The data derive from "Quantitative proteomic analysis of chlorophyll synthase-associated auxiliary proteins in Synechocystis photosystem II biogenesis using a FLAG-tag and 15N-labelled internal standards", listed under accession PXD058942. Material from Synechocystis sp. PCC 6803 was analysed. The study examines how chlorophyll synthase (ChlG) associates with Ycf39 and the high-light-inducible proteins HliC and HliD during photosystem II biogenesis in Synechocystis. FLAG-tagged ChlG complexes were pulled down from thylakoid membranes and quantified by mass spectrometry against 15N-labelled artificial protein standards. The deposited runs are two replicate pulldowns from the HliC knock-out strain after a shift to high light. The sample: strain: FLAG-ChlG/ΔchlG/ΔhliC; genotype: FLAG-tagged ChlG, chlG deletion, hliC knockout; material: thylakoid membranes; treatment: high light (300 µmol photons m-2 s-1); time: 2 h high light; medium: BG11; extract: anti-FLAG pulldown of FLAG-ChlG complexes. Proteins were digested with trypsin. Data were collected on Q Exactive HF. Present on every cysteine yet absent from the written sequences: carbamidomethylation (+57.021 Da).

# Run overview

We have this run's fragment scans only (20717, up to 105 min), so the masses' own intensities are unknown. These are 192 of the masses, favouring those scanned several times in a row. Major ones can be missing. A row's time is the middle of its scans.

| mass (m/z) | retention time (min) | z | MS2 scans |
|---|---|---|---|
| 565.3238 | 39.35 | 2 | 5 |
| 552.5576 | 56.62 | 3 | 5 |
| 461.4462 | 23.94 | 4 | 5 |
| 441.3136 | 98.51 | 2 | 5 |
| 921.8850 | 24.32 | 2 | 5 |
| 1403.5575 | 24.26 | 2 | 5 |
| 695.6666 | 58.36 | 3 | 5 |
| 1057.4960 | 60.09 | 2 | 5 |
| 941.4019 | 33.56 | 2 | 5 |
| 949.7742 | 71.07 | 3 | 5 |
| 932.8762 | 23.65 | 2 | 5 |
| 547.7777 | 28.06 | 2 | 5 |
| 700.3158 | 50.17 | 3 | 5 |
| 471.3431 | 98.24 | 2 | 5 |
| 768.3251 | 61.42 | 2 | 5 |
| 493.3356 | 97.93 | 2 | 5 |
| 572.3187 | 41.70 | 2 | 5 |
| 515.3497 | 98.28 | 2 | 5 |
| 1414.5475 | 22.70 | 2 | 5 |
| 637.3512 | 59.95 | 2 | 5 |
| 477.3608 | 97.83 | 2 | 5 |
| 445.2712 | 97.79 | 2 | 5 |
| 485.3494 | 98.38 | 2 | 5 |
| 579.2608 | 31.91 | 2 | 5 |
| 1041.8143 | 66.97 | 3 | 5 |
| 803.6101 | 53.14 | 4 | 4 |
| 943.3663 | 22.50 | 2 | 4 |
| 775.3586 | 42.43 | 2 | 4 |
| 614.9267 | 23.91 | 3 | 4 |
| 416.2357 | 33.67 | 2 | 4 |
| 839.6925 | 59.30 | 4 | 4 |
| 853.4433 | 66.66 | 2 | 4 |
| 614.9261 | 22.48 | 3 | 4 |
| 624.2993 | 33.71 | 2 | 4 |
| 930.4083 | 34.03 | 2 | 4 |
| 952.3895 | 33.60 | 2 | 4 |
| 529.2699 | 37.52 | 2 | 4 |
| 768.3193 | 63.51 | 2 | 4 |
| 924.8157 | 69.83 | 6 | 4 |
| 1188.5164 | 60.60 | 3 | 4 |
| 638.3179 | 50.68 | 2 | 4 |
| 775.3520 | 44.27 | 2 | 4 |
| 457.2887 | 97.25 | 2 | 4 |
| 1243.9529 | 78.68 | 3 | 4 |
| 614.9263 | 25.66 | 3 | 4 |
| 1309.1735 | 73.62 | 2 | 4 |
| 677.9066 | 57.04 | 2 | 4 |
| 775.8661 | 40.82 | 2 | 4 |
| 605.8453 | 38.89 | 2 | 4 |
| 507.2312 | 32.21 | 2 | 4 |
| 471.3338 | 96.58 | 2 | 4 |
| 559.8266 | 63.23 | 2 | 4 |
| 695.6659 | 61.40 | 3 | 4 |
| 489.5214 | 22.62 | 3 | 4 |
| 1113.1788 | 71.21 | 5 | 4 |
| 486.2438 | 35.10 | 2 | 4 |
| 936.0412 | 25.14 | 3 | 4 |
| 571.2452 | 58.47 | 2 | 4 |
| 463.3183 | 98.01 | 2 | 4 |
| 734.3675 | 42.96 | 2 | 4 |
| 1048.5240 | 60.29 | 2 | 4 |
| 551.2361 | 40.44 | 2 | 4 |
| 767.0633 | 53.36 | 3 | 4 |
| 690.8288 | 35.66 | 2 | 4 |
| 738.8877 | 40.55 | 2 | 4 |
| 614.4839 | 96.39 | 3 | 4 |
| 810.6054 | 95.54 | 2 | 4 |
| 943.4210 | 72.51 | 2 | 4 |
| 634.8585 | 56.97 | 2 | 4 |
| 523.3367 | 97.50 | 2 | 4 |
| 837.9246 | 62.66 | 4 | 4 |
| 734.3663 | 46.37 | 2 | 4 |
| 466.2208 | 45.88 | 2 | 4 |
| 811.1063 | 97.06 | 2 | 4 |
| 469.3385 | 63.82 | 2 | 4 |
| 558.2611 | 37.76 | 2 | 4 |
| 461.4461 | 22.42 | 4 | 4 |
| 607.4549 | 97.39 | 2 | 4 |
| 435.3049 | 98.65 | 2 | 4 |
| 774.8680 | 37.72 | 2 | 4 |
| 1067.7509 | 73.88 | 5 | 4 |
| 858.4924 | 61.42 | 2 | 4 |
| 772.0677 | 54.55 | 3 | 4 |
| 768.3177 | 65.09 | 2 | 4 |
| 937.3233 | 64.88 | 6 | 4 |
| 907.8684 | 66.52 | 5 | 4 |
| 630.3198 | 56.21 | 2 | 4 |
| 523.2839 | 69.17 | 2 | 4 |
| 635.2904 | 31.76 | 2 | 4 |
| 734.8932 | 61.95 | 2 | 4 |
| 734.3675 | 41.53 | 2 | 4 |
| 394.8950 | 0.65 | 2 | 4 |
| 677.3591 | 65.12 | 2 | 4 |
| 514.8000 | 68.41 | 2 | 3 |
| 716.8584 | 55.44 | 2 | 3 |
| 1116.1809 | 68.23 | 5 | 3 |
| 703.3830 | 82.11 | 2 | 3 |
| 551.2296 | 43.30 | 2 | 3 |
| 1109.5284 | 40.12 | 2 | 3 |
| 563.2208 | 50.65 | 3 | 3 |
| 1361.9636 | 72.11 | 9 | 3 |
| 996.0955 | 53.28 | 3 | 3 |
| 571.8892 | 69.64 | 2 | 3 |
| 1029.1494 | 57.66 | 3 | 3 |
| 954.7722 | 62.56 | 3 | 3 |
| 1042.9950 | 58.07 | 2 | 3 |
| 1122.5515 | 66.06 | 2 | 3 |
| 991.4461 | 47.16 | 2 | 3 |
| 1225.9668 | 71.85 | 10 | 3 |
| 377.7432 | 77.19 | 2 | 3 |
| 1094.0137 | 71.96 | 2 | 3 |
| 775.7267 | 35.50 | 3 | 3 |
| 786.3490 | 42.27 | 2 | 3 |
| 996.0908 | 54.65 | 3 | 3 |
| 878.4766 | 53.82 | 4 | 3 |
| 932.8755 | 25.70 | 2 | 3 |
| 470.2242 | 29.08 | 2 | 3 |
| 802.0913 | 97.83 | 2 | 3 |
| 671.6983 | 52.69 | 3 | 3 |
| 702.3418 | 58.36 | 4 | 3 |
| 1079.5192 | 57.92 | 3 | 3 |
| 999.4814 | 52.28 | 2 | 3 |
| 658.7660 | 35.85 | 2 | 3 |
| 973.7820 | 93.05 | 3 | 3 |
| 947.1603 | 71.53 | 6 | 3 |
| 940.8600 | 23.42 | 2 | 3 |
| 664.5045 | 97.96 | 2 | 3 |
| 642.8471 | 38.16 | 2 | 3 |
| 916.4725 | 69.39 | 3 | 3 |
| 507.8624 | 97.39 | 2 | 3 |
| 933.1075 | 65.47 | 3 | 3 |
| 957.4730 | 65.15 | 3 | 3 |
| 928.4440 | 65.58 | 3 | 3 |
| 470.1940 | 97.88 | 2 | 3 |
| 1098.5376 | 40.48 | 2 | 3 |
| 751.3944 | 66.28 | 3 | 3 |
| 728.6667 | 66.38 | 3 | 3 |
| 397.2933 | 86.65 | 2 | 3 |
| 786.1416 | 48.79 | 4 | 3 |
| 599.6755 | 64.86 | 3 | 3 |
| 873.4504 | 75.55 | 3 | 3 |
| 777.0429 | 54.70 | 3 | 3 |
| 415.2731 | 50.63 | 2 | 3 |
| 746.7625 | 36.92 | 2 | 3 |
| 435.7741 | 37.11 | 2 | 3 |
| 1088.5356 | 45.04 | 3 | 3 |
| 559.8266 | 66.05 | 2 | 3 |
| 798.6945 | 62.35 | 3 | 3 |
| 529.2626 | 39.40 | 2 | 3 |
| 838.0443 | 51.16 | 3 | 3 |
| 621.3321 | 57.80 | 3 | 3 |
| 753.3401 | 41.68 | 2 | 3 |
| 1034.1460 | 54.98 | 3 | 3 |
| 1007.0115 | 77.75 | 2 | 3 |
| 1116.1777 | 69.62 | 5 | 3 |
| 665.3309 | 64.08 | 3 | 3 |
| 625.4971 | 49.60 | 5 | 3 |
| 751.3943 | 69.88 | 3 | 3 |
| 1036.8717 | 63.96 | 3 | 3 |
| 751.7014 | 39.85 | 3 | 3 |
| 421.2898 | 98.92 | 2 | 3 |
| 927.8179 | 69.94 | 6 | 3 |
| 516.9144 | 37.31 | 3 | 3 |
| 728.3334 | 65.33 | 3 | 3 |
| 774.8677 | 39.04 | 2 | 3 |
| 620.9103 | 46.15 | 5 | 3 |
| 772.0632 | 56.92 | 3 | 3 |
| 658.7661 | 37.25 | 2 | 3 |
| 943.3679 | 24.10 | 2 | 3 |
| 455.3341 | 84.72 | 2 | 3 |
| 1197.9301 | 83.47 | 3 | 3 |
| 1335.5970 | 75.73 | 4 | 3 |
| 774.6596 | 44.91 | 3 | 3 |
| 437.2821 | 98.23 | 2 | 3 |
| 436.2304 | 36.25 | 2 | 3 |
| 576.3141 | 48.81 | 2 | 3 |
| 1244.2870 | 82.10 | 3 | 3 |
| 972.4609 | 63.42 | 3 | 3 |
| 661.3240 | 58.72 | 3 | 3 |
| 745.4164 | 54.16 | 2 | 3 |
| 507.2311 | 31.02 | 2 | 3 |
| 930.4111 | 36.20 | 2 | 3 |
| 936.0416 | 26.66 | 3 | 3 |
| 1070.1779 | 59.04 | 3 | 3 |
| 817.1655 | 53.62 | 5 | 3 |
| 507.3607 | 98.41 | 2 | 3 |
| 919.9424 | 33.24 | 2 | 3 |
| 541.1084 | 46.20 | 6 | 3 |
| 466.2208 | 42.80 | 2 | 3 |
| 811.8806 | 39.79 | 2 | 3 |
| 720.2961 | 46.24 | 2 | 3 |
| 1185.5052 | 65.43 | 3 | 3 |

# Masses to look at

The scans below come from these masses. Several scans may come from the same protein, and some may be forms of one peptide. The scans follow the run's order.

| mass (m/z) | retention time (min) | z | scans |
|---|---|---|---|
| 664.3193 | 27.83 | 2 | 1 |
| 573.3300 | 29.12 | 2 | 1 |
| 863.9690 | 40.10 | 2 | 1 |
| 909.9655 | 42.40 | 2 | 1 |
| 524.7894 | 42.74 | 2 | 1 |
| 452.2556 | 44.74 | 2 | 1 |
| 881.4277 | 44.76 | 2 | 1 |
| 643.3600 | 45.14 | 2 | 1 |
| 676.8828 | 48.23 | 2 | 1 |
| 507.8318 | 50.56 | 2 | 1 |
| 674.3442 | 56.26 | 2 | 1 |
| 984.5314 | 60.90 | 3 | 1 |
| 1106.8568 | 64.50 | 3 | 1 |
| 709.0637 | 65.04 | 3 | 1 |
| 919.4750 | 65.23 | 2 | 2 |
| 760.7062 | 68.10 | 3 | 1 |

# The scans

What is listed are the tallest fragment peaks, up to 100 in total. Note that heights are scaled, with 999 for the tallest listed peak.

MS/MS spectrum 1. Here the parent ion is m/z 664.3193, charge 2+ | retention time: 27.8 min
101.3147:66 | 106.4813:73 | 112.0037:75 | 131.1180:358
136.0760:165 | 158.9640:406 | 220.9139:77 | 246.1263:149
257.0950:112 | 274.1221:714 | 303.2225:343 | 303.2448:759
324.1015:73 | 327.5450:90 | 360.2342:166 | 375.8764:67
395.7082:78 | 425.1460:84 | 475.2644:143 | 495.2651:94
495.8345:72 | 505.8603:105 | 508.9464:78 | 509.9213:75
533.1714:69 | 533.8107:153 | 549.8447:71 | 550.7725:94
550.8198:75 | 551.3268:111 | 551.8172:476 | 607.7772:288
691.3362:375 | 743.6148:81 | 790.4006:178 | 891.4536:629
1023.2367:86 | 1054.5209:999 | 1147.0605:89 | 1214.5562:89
Top hit: ICYTVTDDGRK
Confidence: 0.99
Fragment annotation:
- 136.0760: imm Y
- 246.1263: a2
- 274.1221: b2
- 324.1015: int. CY
- 360.2342: y3
- 395.7082: y7++
- 425.1460: int. CYT
- 475.2644: y4
- 607.7772: y10++
- 691.3362: y6
- 790.4006: y7
- 891.4536: y8
- 1054.5209: y9
- 1214.5562: y10

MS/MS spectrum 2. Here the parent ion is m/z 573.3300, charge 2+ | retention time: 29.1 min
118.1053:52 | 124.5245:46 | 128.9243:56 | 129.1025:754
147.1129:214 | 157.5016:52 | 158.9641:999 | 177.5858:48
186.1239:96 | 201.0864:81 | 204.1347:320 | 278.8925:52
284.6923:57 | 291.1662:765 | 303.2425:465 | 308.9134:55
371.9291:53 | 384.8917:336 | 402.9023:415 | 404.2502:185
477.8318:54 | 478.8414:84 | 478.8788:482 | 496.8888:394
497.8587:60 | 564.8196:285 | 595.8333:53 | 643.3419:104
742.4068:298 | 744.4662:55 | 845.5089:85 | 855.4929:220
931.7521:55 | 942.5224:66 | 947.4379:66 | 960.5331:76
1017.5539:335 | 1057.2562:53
Top hit: KGDTIQVISGK
Confidence: 0.99
Fragment annotation:
- 129.1025: y1-H2O
- 147.1129: y1
- 186.1239: b2
- 204.1347: y2
- 291.1662: y3
- 404.2502: y4
- 564.8196: precursor-NH3++
- 643.3419: b6
- 742.4068: b7
- 744.4662: y7
- 845.5089: y8
- 855.4929: b8
- 942.5224: b9
- 960.5331: y9
- 1017.5539: y10

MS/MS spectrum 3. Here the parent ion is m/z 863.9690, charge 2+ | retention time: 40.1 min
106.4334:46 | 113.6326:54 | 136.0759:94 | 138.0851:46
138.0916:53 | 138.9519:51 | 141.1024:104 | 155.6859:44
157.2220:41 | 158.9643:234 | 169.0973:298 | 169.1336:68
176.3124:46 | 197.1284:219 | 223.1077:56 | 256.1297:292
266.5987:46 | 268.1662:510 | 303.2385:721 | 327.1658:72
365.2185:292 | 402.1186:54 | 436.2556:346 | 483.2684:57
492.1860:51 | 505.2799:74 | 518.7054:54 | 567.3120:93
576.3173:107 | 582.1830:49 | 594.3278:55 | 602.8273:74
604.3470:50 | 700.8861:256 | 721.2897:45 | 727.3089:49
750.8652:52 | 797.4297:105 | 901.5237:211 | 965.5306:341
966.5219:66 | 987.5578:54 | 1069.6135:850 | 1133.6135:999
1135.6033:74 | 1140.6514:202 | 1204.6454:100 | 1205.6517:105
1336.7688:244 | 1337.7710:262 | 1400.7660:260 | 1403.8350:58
Top hit: SAPAPVAPAPAPAPM(+15.99)PIR
Confidence: 0.90
Fragment annotation:
- 256.1297: b3
- 268.1662: int. APV
- 327.1658: b4
- 365.2185: int. PAPV
- 436.2556: int. PAPVA
- 483.2684: y9++
- 505.2799: b6-H2O
- 567.3120: y11++
- 576.3173: b7-H2O
- 594.3278: b7
- 602.8273: y12++
- 700.8861: y14++
- 797.4297: y7
- 901.5237: y9-CH4SO
- 965.5306: y9
- 1069.6135: y11-CH4SO
- 1133.6135: y11
- 1140.6514: y12-CH4SO
- 1204.6454: y12
- 1205.6517: y12 isotope
- 1336.7688: y14-CH4SO
- 1337.7710: y14-CH4SO isotope
- 1400.7660: y14

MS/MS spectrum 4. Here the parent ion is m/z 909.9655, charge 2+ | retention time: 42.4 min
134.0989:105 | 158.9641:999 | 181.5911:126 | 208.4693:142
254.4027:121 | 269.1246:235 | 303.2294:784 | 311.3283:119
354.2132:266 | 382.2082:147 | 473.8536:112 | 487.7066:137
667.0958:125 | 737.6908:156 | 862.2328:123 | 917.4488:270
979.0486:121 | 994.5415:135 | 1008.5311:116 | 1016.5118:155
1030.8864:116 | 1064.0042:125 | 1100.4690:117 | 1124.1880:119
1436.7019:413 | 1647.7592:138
Top hit: GPNIGTYVVGVNAHEYK at M+1
Confidence: 0.90
Fragment annotation:
- 269.1246: b3
- 354.2132: a4
- 382.2082: b4
- 917.4488: y8
- 1016.5118: y9
- 1436.7019: y13

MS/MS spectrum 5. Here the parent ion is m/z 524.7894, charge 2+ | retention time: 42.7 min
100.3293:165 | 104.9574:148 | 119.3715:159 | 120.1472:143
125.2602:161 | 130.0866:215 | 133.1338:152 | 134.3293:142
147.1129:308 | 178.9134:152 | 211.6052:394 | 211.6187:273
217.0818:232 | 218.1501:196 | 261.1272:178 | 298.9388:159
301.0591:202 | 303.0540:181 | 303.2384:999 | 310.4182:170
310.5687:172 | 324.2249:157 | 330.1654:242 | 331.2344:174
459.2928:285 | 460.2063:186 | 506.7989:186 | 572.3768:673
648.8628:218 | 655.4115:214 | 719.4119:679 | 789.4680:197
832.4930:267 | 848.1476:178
Top hit: TDLM(+15.99)IGAIAK
Confidence: 0.99
Fragment annotation:
- 130.0866: y1-NH3
- 147.1129: y1
- 217.0818: b2
- 218.1501: y2
- 330.1654: b3
- 331.2344: y3
- 459.2928: y5
- 572.3768: y6
- 655.4115: y7-CH4SO
- 719.4119: y7
- 832.4930: y8

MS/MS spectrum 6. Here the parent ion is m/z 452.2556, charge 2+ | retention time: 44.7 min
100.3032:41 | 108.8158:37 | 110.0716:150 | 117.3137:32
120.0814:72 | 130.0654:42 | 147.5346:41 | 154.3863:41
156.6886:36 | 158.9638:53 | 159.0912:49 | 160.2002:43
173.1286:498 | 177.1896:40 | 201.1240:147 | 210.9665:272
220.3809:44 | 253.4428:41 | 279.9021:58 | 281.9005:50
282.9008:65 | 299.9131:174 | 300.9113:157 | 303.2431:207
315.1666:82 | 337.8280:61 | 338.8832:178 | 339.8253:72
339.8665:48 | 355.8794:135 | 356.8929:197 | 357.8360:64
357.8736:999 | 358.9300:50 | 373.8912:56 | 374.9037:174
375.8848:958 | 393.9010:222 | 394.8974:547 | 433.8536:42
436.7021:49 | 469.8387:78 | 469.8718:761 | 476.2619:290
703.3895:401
Top hit: TVNIPGFR
Confidence: 0.90
Fragment annotation:
- 120.0814: imm F
- 173.1286: a2
- 201.1240: b2
- 315.1666: b3
- 476.2619: y4
- 703.3895: y6

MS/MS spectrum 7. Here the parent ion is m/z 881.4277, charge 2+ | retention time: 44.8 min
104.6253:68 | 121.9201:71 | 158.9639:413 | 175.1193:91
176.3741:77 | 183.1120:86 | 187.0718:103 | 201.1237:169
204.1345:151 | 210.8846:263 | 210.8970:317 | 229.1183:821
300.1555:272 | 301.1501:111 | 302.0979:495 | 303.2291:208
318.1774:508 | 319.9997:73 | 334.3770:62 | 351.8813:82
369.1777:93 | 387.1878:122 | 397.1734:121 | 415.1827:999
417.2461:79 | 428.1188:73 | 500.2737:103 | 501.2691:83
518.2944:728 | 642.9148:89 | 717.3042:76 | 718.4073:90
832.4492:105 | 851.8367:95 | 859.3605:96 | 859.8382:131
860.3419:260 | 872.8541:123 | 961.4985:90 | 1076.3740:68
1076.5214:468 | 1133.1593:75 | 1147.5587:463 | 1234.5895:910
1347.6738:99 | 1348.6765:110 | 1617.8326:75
Top hit: LDADISADENSITVNGK
Confidence: 0.99
Fragment annotation:
- 187.0718: int. DA
- 201.1237: a2
- 204.1345: y2
- 229.1183: b2
- 300.1555: b3
- 301.1501: y3-NH3
- 302.0979: int. DAD
- 318.1774: y3
- 387.1878: a4
- 397.1734: b4-H2O
- 415.1827: b4
- 417.2461: y4
- 501.2691: y5-NH3
- 518.2944: y5
- 718.4073: y7
- 832.4492: y8
- 961.4985: y9
- 1076.5214: y10
- 1147.5587: y11
- 1234.5895: y12
- 1347.6738: y13
- 1348.6765: y13 isotope

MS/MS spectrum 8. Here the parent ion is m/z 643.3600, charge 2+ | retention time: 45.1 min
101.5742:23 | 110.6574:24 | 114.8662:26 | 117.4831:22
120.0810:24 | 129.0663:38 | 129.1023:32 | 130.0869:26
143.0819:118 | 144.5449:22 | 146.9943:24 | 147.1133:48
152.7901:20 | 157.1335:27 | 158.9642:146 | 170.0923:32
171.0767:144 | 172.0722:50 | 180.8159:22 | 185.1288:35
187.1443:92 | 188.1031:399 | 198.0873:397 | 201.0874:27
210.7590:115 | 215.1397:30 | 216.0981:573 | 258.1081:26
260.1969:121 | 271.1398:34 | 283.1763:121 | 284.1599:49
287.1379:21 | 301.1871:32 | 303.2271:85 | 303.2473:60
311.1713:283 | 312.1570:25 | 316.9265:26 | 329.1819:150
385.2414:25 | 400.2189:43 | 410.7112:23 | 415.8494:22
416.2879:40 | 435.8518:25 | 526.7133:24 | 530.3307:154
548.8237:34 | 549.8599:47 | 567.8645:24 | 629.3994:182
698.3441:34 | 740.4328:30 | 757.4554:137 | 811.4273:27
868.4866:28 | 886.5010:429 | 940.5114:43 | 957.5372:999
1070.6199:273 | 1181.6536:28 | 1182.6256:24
Top hit: NTIAEQVNGVLK
Confidence: 0.99
Fragment annotation:
- 129.1023: y1-H2O
- 130.0869: y1-NH3
- 147.1133: y1
- 157.1335: int. IA-CO
- 172.0722: int. NG
- 185.1288: int. IA
- 187.1443: int. TI-CO
- 188.1031: a2
- 198.0873: b2-H2O
- 201.0874: int. AE
- 215.1397: int. TI
- 216.0981: b2
- 258.1081: int. EQ
- 260.1969: y2
- 271.1398: int. VNG
- 301.1871: a3
- 311.1713: b3-H2O
- 312.1570: b3-NH3
- 329.1819: b3
- 400.2189: b4
- 416.2879: y4
- 530.3307: y5
- 629.3994: y6
- 740.4328: y7-NH3
- 757.4554: y7
- 868.4866: y8-H2O
- 886.5010: y8
- 940.5114: y9-NH3
- 957.5372: y9
- 1070.6199: y10

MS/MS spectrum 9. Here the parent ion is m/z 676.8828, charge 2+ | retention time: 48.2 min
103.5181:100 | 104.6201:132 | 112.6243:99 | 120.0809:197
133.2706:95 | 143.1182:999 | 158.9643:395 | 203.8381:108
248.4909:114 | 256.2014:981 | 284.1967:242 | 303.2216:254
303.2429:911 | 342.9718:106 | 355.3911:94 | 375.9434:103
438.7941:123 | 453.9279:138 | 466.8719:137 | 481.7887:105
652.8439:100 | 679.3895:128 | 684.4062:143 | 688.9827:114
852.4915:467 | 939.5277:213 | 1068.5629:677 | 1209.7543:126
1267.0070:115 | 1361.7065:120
Top hit: ILDASHRDLRR at M+1
Confidence: 0.60
Fragment annotation:
- 852.4915: y6
- 939.5277: y7

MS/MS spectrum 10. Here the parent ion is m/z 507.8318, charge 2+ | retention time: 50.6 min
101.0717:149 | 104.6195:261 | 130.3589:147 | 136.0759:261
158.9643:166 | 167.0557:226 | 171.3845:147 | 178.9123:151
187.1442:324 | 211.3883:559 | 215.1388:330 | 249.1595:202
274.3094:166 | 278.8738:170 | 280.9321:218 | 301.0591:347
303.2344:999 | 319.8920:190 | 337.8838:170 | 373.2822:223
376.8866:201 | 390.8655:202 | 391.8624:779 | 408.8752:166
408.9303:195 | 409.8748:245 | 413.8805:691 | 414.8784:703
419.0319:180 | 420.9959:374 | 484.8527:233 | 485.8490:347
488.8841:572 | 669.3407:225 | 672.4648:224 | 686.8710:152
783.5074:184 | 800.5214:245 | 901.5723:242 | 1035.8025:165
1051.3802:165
Top hit: ITQLSVLLK
Confidence: 0.90
Fragment annotation:
- 101.0717: imm Q
- 187.1442: a2
- 215.1388: b2
- 373.2822: y3
- 672.4648: y6
- 800.5214: y7
- 901.5723: y8

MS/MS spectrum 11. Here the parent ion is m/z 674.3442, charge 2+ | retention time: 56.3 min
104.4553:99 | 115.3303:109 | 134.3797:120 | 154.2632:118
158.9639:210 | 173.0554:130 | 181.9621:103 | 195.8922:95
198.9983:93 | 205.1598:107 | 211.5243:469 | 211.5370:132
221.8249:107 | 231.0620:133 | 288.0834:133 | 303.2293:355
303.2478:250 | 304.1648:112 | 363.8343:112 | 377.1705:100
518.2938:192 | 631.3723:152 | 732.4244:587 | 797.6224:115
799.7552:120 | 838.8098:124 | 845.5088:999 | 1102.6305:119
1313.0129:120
Top hit: GDDDVLTITLER at M+1
Confidence: 0.99
Fragment annotation:
- 173.0554: b2
- 231.0620: int. DD
- 288.0834: b3
- 304.1648: y2
- 518.2938: y4
- 631.3723: y5
- 732.4244: y6
- 845.5088: y7

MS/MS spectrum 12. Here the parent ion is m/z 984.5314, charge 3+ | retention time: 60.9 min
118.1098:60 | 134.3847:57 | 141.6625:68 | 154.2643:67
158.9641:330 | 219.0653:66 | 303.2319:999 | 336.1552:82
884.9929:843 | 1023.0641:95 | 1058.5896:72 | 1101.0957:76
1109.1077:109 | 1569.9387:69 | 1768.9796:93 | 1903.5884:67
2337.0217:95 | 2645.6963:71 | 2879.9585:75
Top hit: LTSGFEVTAYIPGIGHNLQEHSVVLIR at M+1
Confidence: 0.60
Fragment annotation:
- 336.1552: int. TAY
- 884.9929: y16++
- 1023.0641: y18++
- 1058.5896: y19++
- 1109.1077: y20++
- 1768.9796: y16

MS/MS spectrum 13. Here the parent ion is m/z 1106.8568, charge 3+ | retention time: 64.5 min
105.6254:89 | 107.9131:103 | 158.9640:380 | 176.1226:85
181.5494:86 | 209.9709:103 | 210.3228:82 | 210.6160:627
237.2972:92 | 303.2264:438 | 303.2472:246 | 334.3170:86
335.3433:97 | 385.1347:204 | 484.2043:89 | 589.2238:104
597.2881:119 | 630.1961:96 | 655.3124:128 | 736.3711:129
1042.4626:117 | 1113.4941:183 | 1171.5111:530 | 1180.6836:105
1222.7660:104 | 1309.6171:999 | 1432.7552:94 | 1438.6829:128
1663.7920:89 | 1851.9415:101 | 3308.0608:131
Top hit: IYHWDGAGAAEPGDDVLLQPVFDDNGNYIR at M+1
Confidence: 0.60
Fragment annotation:
- 385.1347: int. PGDD
- 484.2043: int. PGDDV
- 597.2881: int. PGDDVL
- 655.3124: y11++
- 736.3711: y6
- 1042.4626: b10
- 1113.4941: y9
- 1171.5111: b11
- 1309.6171: y11

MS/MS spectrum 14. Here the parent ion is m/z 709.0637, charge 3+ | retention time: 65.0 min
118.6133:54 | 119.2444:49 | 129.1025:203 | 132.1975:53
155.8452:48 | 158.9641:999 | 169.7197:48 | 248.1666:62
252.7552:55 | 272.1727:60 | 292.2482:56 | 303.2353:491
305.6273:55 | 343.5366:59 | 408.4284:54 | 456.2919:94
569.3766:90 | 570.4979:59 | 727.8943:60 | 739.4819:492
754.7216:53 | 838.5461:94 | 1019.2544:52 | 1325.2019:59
Top hit: GVKPEDVTLEM(+15.99)AVGLLALPR at M+1
Confidence: 0.90
Fragment annotation:
- 129.1025: a2
- 272.1727: y2
- 456.2919: y4
- 569.3766: y5
- 739.4819: y7
- 838.5461: y8

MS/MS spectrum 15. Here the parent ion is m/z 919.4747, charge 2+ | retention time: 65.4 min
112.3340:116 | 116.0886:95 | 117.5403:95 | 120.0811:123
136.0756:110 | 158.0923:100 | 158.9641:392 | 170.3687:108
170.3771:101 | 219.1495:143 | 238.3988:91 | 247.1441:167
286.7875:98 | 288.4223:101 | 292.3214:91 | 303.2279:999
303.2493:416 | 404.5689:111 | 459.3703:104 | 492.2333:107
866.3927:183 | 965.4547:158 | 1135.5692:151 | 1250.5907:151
Top hit: FVAGIVDGIVGM(+15.99)AVDETK at M+1
Confidence: 0.90
Fragment annotation:
- 120.0811: imm F
- 219.1495: a2
- 247.1441: b2
- 492.2333: y4
- 866.3927: y8
- 965.4547: y9
- 1135.5692: y11
- 1250.5907: y12

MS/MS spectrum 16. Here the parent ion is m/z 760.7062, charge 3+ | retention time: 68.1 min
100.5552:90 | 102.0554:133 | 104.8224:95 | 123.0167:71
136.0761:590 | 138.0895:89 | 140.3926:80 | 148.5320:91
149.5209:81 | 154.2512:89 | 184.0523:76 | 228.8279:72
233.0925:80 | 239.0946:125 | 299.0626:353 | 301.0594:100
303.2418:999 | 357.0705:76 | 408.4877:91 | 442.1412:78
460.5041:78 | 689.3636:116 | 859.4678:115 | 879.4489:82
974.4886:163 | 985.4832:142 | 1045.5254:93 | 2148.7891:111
Top hit: ITAQAEEIEYSADAVDQWLK
Confidence: 0.90
Fragment annotation:
- 102.0554: imm E
- 136.0761: imm Y
- 689.3636: y5
- 859.4678: y7
- 974.4886: y8
- 985.4832: b9
- 1045.5254: y9

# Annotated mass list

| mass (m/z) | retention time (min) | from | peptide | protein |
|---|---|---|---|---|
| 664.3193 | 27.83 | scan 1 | ICYTVTDDGRK | rplX |
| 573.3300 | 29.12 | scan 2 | KGDTIQVISGK | rplX |
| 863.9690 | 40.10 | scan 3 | SAPAPVAPAPAPAPM(+15.99)PIR | Sll1338 protein (P74534) |
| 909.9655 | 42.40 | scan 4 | GPNIGTYVVGVNAHEYK at M+1 | gap2 |
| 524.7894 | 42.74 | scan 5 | TDLM(+15.99)IGAIAK | tig |
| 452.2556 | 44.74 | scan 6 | TVNIPGFR | tig |
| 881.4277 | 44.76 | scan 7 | LDADISADENSITVNGK | gap2 |
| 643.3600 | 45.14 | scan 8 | NTIAEQVNGVLK | gap2 |
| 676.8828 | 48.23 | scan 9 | ILDASHRDLRR at M+1 (uncertain) | gap2, if the peptide is right |
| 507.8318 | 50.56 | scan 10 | ITQLSVLLK | topA |
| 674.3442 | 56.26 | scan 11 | GDDDVLTITLER at M+1 | topA |
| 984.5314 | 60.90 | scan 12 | LTSGFEVTAYIPGIGHNLQEHSVVLIR at M+1 (uncertain) | rpsL, if the peptide is right |
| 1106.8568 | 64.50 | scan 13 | IYHWDGAGAAEPGDDVLLQPVFDDNGNYIR at M+1 (uncertain) | Sll1338 protein (P74534), if the peptide is right |
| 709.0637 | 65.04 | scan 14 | GVKPEDVTLEM(+15.99)AVGLLALPR at M+1 | topA |
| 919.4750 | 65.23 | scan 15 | FVAGIVDGIVGM(+15.99)AVDETK at M+1 | tig |
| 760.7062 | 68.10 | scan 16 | ITAQAEEIEYSADAVDQWLK | tig |

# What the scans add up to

- Scans 1 and 2: 2 peptides of Large ribosomal subunit protein uL24 (rplX, P73309). These scans cover residues 17-27 and 93-103 of its 115 residues.
- Scans 4, 7 and 8: 3 peptides of Glyceraldehyde-3-phosphate dehydrogenase 2 (gap2, P80505). These scans cover residues 55-71, 126-142 and 253-264 of its 337 residues. Scan 9 may belong here too.
- Scans 5, 6, 15 and 16: 4 peptides of Trigger factor (tig, Q55511). These scans cover residues 38-45, 132-151, 210-227 and 372-381 of its 471 residues.
- Scans 10, 11 and 14: 3 peptides of DNA topoisomerase 1 (topA, P73810). These scans cover residues 410-418, 701-720 and 759-770 of its 898 residues.